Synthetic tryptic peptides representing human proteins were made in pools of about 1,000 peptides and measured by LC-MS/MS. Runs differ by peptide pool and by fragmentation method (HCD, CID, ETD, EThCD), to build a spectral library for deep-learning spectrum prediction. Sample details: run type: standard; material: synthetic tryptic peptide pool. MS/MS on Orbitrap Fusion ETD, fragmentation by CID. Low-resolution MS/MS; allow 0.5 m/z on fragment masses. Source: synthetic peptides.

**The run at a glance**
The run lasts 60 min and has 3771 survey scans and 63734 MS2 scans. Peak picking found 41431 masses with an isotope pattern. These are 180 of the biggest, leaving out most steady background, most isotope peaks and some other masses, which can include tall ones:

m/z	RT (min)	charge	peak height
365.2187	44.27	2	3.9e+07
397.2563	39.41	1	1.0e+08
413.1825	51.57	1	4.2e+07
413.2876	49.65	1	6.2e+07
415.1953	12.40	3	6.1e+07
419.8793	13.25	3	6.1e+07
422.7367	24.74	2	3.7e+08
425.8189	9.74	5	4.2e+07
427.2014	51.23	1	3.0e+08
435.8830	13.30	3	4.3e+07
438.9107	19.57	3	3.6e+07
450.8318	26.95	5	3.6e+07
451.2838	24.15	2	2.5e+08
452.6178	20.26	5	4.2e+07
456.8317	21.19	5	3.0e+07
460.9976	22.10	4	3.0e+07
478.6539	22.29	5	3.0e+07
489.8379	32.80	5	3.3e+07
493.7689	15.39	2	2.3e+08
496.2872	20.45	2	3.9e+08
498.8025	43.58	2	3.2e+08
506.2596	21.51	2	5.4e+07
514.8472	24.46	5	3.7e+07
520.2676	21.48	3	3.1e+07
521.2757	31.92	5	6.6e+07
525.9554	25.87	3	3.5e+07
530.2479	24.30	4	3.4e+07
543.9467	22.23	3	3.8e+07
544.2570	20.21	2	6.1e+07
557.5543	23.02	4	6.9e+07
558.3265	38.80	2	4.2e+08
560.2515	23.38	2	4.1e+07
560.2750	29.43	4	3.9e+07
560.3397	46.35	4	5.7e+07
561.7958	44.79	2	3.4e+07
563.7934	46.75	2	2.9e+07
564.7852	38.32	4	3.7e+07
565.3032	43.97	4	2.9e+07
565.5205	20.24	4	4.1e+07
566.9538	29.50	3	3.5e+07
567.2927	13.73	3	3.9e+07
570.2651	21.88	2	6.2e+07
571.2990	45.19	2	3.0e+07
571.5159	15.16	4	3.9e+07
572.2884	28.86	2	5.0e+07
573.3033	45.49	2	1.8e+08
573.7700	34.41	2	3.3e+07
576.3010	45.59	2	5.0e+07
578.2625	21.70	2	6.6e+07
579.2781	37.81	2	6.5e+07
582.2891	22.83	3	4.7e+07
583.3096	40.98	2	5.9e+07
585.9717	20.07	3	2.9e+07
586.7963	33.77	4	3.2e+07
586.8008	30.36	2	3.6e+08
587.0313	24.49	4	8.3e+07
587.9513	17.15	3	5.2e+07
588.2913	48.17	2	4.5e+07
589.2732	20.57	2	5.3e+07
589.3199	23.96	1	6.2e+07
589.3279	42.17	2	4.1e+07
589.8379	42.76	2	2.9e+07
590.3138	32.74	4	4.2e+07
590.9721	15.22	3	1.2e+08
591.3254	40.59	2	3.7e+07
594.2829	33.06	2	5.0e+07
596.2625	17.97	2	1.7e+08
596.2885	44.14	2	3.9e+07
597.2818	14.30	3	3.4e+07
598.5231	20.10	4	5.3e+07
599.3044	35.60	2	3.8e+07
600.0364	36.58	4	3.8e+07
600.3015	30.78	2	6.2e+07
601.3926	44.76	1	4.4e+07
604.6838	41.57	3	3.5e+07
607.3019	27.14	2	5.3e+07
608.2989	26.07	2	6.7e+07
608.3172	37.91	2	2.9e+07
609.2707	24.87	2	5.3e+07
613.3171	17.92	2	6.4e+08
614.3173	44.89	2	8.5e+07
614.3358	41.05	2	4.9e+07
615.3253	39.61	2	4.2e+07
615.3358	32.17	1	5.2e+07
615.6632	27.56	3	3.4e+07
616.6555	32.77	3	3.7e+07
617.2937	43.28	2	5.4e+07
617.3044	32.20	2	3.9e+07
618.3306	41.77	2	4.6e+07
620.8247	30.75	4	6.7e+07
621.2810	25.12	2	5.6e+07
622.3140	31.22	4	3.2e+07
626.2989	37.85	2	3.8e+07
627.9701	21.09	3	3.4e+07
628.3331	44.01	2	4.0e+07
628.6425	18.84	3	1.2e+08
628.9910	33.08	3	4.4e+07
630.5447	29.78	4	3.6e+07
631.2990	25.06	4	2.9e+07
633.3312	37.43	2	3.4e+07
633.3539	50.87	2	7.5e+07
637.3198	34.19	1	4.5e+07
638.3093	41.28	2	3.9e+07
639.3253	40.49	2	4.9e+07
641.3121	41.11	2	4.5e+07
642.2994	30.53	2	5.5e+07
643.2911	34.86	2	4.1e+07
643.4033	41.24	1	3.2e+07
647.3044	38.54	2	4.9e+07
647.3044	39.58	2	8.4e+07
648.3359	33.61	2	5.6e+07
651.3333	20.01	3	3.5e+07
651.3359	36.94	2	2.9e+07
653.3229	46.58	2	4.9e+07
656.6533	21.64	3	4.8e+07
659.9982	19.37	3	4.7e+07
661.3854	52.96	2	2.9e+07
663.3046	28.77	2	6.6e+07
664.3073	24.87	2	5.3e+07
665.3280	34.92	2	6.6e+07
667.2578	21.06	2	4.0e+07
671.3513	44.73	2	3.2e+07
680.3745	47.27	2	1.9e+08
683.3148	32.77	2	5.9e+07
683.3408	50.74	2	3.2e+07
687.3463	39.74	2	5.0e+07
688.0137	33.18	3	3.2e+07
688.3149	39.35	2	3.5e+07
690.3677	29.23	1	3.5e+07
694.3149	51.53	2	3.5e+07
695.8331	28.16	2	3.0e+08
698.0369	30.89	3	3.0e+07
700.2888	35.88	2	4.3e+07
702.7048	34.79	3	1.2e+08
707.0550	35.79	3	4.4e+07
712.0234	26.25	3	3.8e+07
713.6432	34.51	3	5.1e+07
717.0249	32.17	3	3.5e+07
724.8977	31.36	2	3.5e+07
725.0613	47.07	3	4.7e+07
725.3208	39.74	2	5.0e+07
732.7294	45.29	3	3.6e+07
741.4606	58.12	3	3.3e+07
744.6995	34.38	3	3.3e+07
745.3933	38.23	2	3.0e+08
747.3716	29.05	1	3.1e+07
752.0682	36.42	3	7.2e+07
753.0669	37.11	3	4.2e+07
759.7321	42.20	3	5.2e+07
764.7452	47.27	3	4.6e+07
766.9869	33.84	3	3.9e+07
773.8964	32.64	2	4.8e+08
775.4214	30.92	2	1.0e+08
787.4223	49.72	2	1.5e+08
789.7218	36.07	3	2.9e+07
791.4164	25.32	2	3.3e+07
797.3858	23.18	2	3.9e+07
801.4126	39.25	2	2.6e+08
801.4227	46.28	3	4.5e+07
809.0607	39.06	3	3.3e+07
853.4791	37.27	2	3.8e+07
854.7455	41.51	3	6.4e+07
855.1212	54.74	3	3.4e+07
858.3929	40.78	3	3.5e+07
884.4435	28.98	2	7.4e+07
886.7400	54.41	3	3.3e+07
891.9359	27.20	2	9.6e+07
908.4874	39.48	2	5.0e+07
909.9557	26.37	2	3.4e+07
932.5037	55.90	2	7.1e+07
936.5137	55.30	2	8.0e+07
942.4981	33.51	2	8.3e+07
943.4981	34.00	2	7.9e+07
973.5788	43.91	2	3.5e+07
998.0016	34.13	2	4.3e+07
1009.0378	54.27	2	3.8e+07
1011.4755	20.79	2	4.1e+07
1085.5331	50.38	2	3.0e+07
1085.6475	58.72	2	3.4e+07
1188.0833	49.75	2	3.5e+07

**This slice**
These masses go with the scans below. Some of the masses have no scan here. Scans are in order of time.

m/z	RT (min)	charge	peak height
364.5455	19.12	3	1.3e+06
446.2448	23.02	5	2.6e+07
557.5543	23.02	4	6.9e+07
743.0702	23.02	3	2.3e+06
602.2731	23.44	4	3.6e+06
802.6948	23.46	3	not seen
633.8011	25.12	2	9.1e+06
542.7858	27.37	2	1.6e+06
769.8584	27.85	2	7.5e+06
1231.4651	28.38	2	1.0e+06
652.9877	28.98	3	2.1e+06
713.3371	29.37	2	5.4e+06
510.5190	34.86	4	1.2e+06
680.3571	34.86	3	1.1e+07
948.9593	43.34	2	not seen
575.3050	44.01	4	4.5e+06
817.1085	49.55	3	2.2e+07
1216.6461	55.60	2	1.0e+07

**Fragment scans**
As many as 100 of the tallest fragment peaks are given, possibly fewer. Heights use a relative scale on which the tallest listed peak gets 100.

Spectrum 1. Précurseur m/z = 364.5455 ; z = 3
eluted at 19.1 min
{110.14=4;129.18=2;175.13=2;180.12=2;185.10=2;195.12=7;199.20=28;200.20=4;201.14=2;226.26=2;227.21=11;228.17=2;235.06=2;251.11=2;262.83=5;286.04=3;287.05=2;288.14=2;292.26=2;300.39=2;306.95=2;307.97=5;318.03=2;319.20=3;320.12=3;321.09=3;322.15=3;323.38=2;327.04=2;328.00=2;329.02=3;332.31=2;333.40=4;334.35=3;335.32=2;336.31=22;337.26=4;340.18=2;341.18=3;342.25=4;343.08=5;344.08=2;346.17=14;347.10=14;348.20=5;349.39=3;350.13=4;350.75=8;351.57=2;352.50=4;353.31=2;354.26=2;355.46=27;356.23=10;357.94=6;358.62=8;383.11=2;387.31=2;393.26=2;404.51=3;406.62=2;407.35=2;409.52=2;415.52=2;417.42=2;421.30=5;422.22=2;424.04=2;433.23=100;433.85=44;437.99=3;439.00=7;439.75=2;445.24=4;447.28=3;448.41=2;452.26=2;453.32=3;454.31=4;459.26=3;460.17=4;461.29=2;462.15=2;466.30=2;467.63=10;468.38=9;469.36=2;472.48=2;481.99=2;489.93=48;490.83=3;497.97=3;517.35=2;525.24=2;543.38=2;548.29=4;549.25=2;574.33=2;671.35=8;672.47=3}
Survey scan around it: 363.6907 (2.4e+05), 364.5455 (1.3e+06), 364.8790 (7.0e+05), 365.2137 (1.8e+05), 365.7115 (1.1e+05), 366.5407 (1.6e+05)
Suggested sequence: LIGHPEGQIK
Est. probability: 0.99
Peak assignments: 110.14 is H immonium, 199.20 is a2, 227.21 is b2, 336.31 is y6 2+, 358.62 is precursor-H2O 3+, 421.30 is b4, 422.22 is b4 M+1, 433.23 is y8 2+, 445.24 is y4, 489.93 is y9 2+, 671.35 is y6, 672.47 is y6 M+1

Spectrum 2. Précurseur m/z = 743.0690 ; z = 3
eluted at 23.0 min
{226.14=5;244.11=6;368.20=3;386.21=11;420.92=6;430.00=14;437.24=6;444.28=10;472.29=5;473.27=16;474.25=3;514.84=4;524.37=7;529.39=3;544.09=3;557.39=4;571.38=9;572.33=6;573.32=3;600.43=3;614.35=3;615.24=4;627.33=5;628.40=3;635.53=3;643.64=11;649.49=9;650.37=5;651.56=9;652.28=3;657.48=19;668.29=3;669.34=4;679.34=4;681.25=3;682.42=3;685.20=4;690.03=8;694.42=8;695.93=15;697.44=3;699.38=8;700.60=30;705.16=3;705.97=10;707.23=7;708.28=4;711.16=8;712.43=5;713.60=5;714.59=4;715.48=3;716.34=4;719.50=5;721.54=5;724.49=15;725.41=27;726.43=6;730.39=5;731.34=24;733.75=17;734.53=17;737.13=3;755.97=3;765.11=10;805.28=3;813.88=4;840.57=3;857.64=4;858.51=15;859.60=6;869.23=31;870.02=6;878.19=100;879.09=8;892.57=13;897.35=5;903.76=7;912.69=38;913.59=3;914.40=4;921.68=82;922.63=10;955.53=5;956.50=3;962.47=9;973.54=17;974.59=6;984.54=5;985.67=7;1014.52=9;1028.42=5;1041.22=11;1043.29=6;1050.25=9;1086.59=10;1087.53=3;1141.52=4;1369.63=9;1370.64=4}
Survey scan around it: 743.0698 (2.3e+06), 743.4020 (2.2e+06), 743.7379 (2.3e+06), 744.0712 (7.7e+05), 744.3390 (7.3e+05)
Suggested sequence: AADKSPESQNLIDGTKKPSLK
Est. probability: 0.99
Peak assignments: 368.20 is b4-H2O, 386.21 is b4, 430.00 is y8 2+, 444.28 is y4, 473.27 is b5, 474.25 is b5 M+1, 514.84 is b10 2+, 571.38 is b11 2+, 600.43 is y11 2+, 657.48 is y12 2+ or y18 3+, 695.93 is y19 3+, 699.38 is b7, 700.60 is y6, 721.54 is y13 2+, 765.11 is y14 2+, 840.57 is y8-H2O, 858.51 is y8, 859.60 is y8 M+1, 869.23 is y16-H2O 2+, 878.19 is y16 2+, 892.57 is b17 2+, 897.35 is b9-NH3, 912.69 is y17-H2O 2+, 914.40 is b9, 921.68 is y17 2+, 955.53 is y9-H2O, 973.54 is y9, 974.59 is y9 M+1, 984.54 is b19 2+, 985.67 is y18 2+, 1028.42 is b10, 1041.22 is b20 2+, 1086.59 is y10, 1087.53 is y10 M+1, 1141.52 is b11, 1369.63 is b13, 1370.64 is b13 M+1

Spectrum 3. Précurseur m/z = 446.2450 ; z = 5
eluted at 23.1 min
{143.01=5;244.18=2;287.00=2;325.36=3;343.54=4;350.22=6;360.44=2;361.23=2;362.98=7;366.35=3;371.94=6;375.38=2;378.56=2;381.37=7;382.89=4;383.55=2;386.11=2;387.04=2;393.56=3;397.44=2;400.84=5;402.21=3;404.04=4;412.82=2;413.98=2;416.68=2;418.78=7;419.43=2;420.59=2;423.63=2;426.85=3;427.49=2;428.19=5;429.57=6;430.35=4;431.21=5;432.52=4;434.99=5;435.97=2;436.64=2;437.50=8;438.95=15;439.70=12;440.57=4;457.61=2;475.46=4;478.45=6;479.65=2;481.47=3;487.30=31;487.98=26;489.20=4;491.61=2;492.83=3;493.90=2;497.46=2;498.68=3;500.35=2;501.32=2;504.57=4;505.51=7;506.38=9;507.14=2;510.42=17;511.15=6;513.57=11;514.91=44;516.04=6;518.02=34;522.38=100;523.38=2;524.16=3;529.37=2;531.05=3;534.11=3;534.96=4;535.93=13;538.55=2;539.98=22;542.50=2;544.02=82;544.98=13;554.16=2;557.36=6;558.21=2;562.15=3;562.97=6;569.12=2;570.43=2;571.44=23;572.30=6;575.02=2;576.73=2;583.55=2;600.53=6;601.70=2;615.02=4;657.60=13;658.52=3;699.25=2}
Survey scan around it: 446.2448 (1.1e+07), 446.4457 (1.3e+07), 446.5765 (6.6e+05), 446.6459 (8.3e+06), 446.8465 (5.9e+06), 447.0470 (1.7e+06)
Suggested sequence: AADKSPESQNLIDGTKKPSLK
Est. probability: 0.99
Peak assignments: 143.01 is b2, 438.95 is y12 3+, 487.30 is y9 2+, 510.42 is y14 3+, 514.91 is b10 2+, 544.02 is y10 2+, 571.44 is b11 2+, 657.60 is y12 2+ or y18 3+

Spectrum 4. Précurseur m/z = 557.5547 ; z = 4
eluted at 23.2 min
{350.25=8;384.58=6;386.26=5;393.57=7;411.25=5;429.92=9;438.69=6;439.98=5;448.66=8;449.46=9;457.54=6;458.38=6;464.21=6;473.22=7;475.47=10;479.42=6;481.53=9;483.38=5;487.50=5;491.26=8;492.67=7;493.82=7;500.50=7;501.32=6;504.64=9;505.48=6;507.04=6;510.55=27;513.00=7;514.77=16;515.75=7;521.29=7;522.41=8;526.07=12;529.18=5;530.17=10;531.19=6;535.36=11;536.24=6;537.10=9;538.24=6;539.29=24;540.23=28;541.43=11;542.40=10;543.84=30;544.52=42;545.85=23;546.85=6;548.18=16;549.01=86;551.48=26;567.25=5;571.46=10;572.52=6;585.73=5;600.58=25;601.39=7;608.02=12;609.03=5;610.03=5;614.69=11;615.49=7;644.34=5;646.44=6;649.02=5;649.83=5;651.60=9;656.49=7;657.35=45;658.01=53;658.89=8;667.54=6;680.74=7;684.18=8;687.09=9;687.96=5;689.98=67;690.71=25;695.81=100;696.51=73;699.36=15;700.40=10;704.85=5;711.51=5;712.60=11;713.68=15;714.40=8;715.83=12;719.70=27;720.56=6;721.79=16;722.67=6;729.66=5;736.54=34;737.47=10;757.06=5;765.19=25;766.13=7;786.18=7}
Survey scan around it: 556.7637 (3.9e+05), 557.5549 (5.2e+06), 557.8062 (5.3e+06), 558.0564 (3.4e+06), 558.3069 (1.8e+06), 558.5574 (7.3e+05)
Same neutral mass as scan 3, in a different charge state and at about the same time. Recurring here: scan 3's b10 2+, b11 2+ and y10 2+.
Suggested sequence: AADKSPESQNLIDGTKKPSLK
Est. probability: 0.99
Peak assignments: 386.26 is b4, 473.22 is b5, 514.77 is b10 2+, 543.84 is y10 2+, 571.46 is b11 2+, 600.58 is y11 2+, 657.35 is y12 2+, 695.81 is y19 3+, 699.36 is b7, 765.19 is y14 2+

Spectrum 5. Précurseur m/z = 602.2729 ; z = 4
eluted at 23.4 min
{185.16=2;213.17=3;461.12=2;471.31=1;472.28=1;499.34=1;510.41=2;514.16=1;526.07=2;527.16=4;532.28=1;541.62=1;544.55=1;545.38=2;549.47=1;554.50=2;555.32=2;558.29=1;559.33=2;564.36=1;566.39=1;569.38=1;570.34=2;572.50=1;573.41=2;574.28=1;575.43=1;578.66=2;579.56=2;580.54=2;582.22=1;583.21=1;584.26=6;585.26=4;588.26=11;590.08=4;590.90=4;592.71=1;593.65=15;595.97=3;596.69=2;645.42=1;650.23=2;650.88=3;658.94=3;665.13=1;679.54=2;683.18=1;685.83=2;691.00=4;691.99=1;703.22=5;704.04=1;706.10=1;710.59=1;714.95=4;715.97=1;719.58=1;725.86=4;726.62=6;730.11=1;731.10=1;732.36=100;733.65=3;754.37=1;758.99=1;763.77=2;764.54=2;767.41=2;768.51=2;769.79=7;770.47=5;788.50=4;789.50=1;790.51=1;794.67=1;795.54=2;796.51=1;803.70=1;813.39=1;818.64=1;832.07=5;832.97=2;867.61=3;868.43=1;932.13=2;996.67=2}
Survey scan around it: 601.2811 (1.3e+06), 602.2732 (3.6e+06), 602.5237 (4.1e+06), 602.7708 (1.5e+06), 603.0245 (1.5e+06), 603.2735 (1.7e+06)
Suggested sequence: VLSDEEASFESEQANKDHNEK
Est. probability: 0.99
Peak assignments: 185.16 is a2, 213.17 is b2, 527.16 is y4, 545.38 is b10-H2O 2+, 650.23 is y11 2+, 714.95 is y12 2+, 732.36 is y19 3+, 770.47 is y6, 788.50 is y13 2+, 832.07 is y14 2+, 867.61 is y15 2+, 996.67 is y17 2+

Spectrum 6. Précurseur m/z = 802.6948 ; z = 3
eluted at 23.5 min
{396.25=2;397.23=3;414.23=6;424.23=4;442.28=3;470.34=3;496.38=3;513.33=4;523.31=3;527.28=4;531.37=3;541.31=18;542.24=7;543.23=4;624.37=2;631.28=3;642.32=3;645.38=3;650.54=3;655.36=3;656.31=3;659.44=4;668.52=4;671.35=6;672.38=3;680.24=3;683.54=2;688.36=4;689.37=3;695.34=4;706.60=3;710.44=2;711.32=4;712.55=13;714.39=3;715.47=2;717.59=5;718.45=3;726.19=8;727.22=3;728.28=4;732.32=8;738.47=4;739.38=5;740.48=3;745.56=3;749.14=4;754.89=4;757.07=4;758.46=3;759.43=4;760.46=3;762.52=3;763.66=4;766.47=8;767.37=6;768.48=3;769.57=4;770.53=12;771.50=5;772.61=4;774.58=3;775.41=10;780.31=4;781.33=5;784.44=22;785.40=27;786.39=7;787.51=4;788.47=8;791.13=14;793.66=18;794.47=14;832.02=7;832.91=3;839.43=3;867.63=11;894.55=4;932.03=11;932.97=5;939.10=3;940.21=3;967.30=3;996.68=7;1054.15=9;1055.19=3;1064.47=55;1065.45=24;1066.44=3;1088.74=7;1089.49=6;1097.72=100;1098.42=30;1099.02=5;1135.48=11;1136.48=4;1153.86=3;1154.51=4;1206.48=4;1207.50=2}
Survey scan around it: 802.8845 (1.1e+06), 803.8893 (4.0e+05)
Same neutral mass as scan 5, in a different charge state and at about the same time. Recurring here: that scan's y4, y6, y13 2+ and y15 2+.
Suggested sequence: VLSDEEASFESEQANKDHNEK
Est. probability: 0.99
Peak assignments: 527.28 is y4, 642.32 is y5, 770.53 is y6, 771.50 is y6 M+1, 788.47 is y13 2+, 867.63 is y15 2+, 1054.15 is y18 2+, 1097.72 is y19 2+

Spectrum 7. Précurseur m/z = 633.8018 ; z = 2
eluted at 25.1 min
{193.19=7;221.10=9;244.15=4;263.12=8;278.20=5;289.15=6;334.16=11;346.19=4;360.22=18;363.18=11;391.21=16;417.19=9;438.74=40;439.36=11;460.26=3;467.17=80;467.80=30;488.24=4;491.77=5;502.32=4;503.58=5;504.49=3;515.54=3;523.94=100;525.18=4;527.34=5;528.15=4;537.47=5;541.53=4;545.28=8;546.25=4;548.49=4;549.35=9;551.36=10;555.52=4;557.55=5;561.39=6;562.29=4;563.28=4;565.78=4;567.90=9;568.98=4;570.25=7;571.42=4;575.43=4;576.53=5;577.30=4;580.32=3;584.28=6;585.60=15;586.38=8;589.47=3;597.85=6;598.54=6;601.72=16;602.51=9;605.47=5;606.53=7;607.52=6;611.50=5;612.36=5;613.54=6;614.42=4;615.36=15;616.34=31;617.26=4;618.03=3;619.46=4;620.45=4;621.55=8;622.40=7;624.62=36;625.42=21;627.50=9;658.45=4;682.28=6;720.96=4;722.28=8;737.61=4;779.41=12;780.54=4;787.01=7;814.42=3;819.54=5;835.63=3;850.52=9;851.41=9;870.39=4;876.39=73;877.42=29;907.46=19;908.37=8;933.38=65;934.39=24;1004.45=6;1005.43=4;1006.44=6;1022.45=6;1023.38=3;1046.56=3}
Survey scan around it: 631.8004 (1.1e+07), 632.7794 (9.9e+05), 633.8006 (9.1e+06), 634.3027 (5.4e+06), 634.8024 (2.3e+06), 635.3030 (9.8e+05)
Suggested sequence: GYLGPPHQGPPM[Oxidation]
Est. probability: 0.99
Peak assignments: 193.19 is a2, 221.10 is b2, 263.12 is y2, 334.16 is b3, 360.22 is y3, 363.18 is a4, 391.21 is b4, 417.19 is y4, 438.74 is y8 2+, 460.26 is a5, 467.17 is y9 2+, 488.24 is b5, 523.94 is y10 2+, 545.28 is y5, 551.36 is b11 2+, 624.62 is precursor-H2O 2+, 682.28 is y6, 722.28 is b7, 779.41 is y7, 780.54 is y7 M+1, 850.52 is b8, 876.39 is y8, 877.42 is y8 M+1, 907.46 is b9, 908.37 is b9 M+1, 933.38 is y9, 934.39 is y9 M+1, 1004.45 is b10, 1005.43 is b10 M+1, 1046.56 is y10

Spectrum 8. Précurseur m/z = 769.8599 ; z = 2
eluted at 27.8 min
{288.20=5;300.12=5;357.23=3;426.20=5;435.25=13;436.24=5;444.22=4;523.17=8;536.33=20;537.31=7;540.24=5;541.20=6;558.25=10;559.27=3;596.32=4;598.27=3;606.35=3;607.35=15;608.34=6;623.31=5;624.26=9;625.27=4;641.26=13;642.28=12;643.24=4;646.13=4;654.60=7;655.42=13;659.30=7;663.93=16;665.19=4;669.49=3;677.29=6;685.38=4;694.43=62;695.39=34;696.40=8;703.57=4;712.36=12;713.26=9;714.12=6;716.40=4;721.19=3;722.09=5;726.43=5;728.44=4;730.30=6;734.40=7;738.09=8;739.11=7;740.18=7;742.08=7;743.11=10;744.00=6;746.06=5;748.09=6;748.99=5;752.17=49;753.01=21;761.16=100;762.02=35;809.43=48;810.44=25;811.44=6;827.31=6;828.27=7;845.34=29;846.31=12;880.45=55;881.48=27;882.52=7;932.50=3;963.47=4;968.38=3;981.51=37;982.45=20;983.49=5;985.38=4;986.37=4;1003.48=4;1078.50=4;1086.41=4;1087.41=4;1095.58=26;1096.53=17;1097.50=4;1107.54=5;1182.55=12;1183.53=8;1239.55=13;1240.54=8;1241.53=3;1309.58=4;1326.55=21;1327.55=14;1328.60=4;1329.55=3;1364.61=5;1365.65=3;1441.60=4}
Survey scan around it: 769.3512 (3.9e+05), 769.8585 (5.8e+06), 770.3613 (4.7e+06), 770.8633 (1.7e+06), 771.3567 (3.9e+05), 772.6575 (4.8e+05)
Suggested sequence: PDSGSNTADSATFIR
Est. probability: 0.99
Peak assignments: 288.20 is y2, 300.12 is b3, 357.23 is b4, 426.20 is b5-H2O, 435.25 is y3, 436.24 is y3 M+1, 444.22 is b5, 536.33 is y4, 537.31 is y4 M+1, 540.24 is b6-H2O, 541.20 is b6-NH3, 558.25 is b6, 559.27 is b6 M+1, 607.35 is y5, 608.34 is y5 M+1, 641.26 is b7-H2O, 659.30 is b7, 663.93 is y13 2+, 694.43 is y6, 695.39 is y6 M+1, 712.36 is b8-H2O or y14-H2O 2+, 730.30 is b8, 761.16 is precursor-H2O 2+, 809.43 is y7, 810.44 is y7 M+1, 827.31 is b9-H2O, 828.27 is b9-NH3, 845.34 is b9, 846.31 is b9 M+1, 880.45 is y8, 881.48 is y8 M+1, 932.50 is b10, 963.47 is y9-H2O, 981.51 is y9, 982.45 is y9 M+1, 985.38 is b11-H2O, 1003.48 is b11, 1078.50 is y10-NH3, 1086.41 is b12-H2O, 1095.58 is y10, 1096.53 is y10 M+1, 1182.55 is y11, 1183.53 is y11 M+1, 1239.55 is y12, 1240.54 is y12 M+1, 1309.58 is y13-NH3, 1326.55 is y13, 1327.55 is y13 M+1, 1364.61 is b14, 1365.65 is b14 M+1, 1441.60 is y14

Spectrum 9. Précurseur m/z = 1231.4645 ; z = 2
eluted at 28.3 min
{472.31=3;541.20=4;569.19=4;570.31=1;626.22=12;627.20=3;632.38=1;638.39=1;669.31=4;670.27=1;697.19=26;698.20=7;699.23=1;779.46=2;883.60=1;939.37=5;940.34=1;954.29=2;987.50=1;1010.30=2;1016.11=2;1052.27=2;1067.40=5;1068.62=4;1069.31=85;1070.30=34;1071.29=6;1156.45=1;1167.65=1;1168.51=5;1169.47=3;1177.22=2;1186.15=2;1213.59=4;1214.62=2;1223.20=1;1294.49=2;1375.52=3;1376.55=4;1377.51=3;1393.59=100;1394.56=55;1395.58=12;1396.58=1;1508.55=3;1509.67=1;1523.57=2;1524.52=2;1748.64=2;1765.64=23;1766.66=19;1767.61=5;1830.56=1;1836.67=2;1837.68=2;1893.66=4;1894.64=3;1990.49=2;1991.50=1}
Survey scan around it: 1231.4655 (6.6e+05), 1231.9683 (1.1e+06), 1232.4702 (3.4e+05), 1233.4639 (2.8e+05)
Suggested sequence: C[Carbamidomethyl]Q[Ammonia-loss]C[Carbamidomethyl]HGAPC[Carbamidomethyl]DPQTGAC[Carbamidomethyl]FC[Carbamidomethyl]PAER
Est. probability: 0.90
Peak assignments: 472.31 is y4, 541.20 is a4, 569.19 is b4, 570.31 is b4 M+1, 626.22 is b5, 627.20 is b5 M+1, 669.31 is a6, 697.19 is b6, 698.20 is b6 M+1, 939.37 is y7, 940.34 is y7 M+1, 954.29 is b8, 1016.11 is y18 2+, 1052.27 is b9-NH3, 1067.40 is y9, 1069.31 is b9, 1070.30 is b9 M+1, 1168.51 is y10, 1169.47 is y10 M+1, 1294.49 is b11, 1375.52 is y12-H2O, 1376.55 is y12-NH3, 1393.59 is y12, 1394.56 is y12 M+1, 1508.55 is y13, 1509.67 is y13 M+1, 1523.57 is b14, 1524.52 is b14 M+1, 1748.64 is y15-NH3, 1765.64 is y15, 1766.66 is y15 M+1, 1836.67 is y16, 1837.68 is y16 M+1, 1893.66 is y17, 1894.64 is y17 M+1

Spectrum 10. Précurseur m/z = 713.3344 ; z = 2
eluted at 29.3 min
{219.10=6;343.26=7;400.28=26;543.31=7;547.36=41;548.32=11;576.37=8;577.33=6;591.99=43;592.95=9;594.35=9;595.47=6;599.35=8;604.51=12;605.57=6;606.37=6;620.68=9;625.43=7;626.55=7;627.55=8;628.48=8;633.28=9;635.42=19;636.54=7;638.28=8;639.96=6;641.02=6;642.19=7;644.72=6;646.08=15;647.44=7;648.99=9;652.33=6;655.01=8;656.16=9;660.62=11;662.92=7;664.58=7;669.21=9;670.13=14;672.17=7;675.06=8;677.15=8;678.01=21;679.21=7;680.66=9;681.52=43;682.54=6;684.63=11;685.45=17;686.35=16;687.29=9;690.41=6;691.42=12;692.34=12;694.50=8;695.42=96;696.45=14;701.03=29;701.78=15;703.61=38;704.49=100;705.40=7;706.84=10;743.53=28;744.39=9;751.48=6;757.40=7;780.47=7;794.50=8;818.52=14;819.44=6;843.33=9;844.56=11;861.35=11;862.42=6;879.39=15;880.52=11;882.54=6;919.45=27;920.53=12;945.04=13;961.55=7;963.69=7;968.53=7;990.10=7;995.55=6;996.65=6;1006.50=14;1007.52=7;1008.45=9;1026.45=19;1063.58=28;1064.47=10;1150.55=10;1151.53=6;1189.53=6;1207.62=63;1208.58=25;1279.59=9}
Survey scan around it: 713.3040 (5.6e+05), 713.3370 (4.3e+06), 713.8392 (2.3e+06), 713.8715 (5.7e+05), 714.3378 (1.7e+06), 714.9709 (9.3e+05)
Suggested sequence: AM[Oxidation]GSGSTDGVFGPVK
Est. probability: 0.90
Peak assignments: 219.10 is b2, 343.26 is y3, 400.28 is y4, 547.36 is y5, 548.32 is y5 M+1, 604.51 is y13 2+, 628.48 is y6-H2O, 678.01 is y14 2+, 704.49 is precursor-H2O 2+, 818.52 is y8, 819.44 is y8 M+1, 861.35 is b10-H2O, 862.42 is b10-H2O M+1, 879.39 is b10, 919.45 is y9, 920.53 is y9 M+1, 1006.50 is y10, 1007.52 is y10 M+1, 1008.45 is b11-H2O, 1026.45 is b11, 1063.58 is y11, 1064.47 is y11 M+1, 1150.55 is y12, 1151.53 is y12 M+1, 1189.53 is y13-H2O, 1207.62 is y13, 1208.58 is y13 M+1, 1279.59 is b14

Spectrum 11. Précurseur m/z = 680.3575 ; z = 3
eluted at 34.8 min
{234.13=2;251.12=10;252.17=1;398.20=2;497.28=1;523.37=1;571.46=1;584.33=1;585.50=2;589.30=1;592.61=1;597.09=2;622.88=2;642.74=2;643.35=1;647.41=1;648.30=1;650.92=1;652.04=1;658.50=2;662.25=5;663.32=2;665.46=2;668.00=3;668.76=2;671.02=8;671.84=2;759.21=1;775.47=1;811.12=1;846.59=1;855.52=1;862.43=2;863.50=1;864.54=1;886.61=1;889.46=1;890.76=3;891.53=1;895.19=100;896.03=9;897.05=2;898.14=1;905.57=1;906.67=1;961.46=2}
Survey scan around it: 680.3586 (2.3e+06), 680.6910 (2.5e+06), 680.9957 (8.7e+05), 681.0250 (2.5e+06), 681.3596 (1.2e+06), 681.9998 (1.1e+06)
Suggested sequence: LHPAGATIHFSC[Carbamidomethyl]APGYVLK
Est. probability: 0.90
Peak assignments: 251.12 is b2, 597.09 is y17 3+, 658.50 is y6-H2O, 890.76 is b17 2+, 895.19 is y17 2+

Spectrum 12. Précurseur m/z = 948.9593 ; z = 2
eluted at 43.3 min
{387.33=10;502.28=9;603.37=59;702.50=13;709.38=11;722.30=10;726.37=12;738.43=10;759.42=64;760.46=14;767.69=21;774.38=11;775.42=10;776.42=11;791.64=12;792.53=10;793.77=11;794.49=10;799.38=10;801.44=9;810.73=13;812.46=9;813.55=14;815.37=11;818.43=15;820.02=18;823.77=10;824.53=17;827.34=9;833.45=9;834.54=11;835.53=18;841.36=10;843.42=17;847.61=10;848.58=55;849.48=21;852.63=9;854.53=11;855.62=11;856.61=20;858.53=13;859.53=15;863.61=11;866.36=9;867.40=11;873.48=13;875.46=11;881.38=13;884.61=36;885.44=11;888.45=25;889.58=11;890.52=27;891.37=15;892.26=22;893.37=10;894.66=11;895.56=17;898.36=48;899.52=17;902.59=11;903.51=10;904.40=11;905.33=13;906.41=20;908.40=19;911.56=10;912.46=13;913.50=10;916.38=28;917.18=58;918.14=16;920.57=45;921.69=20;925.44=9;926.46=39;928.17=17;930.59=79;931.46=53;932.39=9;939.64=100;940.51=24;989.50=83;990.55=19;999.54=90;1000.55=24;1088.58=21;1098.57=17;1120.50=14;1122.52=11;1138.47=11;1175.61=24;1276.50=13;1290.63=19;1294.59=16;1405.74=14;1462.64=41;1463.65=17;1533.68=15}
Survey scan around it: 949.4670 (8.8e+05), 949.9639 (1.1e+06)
Suggested sequence: YSIAGDDSVTEGVTDLVR
Est. probability: 0.90
Peak assignments: 387.33 is y3, 502.28 is y4, 603.37 is y5, 702.50 is y6, 722.30 is b7, 759.42 is y7, 760.46 is y7 M+1, 867.40 is y17 2+, 888.45 is y8, 889.58 is y8 M+1, 908.40 is b9, 939.64 is precursor-H2O 2+, 989.50 is y9, 990.55 is y9 M+1, 1088.58 is y10, 1120.50 is b11-H2O, 1138.47 is b11, 1175.61 is y11, 1290.63 is y12, 1294.59 is b13, 1405.74 is y13, 1462.64 is y14, 1463.65 is y14 M+1, 1533.68 is y15

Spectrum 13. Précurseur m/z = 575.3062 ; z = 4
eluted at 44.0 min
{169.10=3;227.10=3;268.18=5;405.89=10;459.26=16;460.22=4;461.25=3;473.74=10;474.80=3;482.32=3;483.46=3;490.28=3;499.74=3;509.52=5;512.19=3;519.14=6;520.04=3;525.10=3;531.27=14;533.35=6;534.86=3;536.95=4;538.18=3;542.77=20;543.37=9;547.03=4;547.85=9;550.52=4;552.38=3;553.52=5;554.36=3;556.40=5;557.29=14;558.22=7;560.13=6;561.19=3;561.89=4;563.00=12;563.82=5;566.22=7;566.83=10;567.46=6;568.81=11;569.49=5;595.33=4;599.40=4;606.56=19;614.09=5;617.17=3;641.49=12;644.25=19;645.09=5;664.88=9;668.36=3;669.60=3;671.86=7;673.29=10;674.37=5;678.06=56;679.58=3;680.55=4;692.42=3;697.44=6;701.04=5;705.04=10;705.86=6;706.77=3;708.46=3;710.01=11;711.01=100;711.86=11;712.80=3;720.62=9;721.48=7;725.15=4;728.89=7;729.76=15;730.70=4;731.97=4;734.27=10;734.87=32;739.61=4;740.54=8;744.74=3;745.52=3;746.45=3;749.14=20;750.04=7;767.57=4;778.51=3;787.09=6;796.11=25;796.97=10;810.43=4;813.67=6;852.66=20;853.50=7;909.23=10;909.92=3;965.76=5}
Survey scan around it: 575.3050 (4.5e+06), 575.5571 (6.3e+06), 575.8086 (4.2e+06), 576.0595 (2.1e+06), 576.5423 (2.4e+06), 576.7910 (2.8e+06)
Suggested sequence: PAVTLLLGDHGWVEHVDNGIR
Est. probability: 0.99
Peak assignments: 169.10 is b2, 268.18 is b3, 405.89 is y7 2+, 459.26 is y4, 460.22 is y4 M+1, 473.74 is y12 3+, 482.32 is b5, 531.27 is y14 3+, 542.77 is b15 3+, 557.29 is y5-NH3, 558.22 is y5-NH3 M+1, 568.81 is y15 3+, 595.33 is b6, 606.56 is y16 3+, 641.49 is y11 2+, 644.25 is y17 3+, 673.29 is y6, 674.37 is y6 M+1, 678.06 is y18 3+, 708.46 is b7, 710.01 is y12 2+, 711.01 is y19 3+, 734.87 is y20 3+, 796.11 is y14 2+, 810.43 is y7, 852.66 is y15 2+, 909.23 is y16 2+

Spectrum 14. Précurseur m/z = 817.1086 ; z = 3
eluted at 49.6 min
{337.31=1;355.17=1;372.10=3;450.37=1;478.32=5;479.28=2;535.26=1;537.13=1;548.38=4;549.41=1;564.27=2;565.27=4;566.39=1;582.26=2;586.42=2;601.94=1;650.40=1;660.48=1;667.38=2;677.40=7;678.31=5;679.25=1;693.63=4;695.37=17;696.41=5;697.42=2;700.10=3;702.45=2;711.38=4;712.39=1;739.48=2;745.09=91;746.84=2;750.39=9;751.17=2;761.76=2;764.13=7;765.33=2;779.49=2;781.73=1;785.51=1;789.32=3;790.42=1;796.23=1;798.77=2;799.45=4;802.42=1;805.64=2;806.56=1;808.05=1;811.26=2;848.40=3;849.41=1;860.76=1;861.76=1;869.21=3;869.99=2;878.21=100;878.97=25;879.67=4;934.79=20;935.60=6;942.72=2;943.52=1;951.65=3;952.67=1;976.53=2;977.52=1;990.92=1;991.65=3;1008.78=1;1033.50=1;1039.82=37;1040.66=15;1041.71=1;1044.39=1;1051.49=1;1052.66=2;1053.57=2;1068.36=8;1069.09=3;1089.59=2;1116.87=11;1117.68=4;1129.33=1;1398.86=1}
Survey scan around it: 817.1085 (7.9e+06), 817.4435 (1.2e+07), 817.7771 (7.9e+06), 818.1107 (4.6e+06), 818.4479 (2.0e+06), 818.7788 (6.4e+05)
Suggested sequence: C[Carbamidomethyl]GPGPLLPTSAPVLLQHYPLYR
Est. probability: 0.99
Peak assignments: 372.10 is b4, 548.38 is y4, 549.41 is y4 M+1, 564.27 is b6-H2O, 582.26 is b6, 677.40 is b7-H2O, 695.37 is b7, 696.41 is b7 M+1, 700.10 is y11 2+, 711.38 is y5, 712.39 is y5 M+1, 745.09 is y20 3+, 848.40 is y6, 849.41 is y6 M+1, 878.21 is y15 2+, 934.79 is y16 2+, 951.65 is b18 2+, 976.53 is y7, 977.52 is y7 M+1, 1039.82 is y18 2+, 1068.36 is y19 2+, 1116.87 is y20 2+

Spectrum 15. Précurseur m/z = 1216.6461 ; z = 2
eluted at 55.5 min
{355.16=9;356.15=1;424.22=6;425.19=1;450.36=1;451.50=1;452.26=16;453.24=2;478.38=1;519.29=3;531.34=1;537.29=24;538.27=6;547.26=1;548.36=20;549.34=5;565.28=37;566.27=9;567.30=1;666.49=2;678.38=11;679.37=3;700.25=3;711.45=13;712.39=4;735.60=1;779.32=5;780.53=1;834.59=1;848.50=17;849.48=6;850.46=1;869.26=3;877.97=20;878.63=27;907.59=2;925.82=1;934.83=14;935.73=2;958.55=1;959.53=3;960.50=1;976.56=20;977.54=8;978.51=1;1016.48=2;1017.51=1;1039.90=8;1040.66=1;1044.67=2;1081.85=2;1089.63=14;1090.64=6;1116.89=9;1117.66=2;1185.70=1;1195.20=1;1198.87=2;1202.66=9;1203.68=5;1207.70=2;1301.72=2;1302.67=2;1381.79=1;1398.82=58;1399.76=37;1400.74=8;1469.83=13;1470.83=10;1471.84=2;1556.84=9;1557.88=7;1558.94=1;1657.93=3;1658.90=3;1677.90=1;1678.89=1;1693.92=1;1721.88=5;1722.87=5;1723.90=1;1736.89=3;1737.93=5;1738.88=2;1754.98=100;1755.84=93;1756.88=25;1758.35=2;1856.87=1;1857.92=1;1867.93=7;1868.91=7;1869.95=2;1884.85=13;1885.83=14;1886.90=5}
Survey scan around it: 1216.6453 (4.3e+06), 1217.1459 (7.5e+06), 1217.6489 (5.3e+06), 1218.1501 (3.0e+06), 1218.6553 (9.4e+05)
Relative to scan 14, the neutral mass is about 17.03 Da lighter. The peaks in common include that scan's y4, y5, y6, y7, y15 2+, y16 2+ and y20 2+. Shifted by that mass: scan 14's b4 to 355.16, b6 to 565.28, b7 to 678.38.
Suggested sequence: C[Pyro-carbamidomethyl]GPGPLLPTSAPVLLQHYPLYR
Est. probability: 0.70
Alternatives: another sequence or form (prob. 0.30)
Peak assignments: 355.16 is b4, 356.15 is b4 M+1, 424.22 is a5, 452.26 is b5, 453.24 is b5 M+1, 537.29 is a6, 548.36 is y4, 549.34 is y4 M+1, 565.28 is b6, 566.27 is b6 M+1, 678.38 is b7, 679.37 is b7 M+1, 711.45 is y5, 712.39 is y5 M+1, 848.50 is y6, 849.48 is y6 M+1, 877.97 is y15 2+, 934.83 is y16 2+, 959.53 is y7-NH3, 960.50 is y7-NH3 M+1, 976.56 is y7, 977.54 is y7 M+1, 1089.63 is y8, 1090.64 is y8 M+1, 1116.89 is y20 2+, 1202.66 is y9, 1203.68 is y9 M+1, 1398.82 is y11, 1399.76 is y11 M+1, 1469.83 is y12, 1470.83 is y12 M+1, 1556.84 is y13, 1557.88 is y13 M+1, 1657.93 is y14, 1658.90 is y14 M+1, 1721.88 is b17, 1722.87 is b17 M+1, 1736.89 is y15-H2O, 1737.93 is y15-NH3, 1738.88 is y15-NH3 M+1, 1754.98 is y15, 1755.84 is y15 M+1, 1867.93 is b18-NH3, 1868.91 is b18-NH3 M+1

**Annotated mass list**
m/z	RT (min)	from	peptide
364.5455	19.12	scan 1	LIGHPEGQIK
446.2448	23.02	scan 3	AADKSPESQNLIDGTKKPSLK
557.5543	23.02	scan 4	AADKSPESQNLIDGTKKPSLK
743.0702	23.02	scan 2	AADKSPESQNLIDGTKKPSLK
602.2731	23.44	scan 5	VLSDEEASFESEQANKDHNEK
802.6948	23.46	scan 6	VLSDEEASFESEQANKDHNEK
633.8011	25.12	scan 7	GYLGPPHQGPPM[Oxidation]
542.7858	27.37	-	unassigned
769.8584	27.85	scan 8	PDSGSNTADSATFIR
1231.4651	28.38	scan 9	C[Carbamidomethyl]Q[Ammonia-loss]C[Carbamidomethyl]HGAPC[Carbamidomethyl]DPQTGAC[Carbamidomethyl]FC[Carbamidomethyl]PAER
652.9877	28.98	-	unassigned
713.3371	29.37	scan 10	AM[Oxidation]GSGSTDGVFGPVK
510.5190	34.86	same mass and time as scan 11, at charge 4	LHPAGATIHFSC[Carbamidomethyl]APGYVLK
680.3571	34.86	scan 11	LHPAGATIHFSC[Carbamidomethyl]APGYVLK
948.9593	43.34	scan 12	YSIAGDDSVTEGVTDLVR
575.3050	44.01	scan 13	PAVTLLLGDHGWVEHVDNGIR
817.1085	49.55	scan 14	C[Carbamidomethyl]GPGPLLPTSAPVLLQHYPLYR
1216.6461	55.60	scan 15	C[Pyro-carbamidomethyl]GPGPLLPTSAPVLLQHYPLYR (uncertain)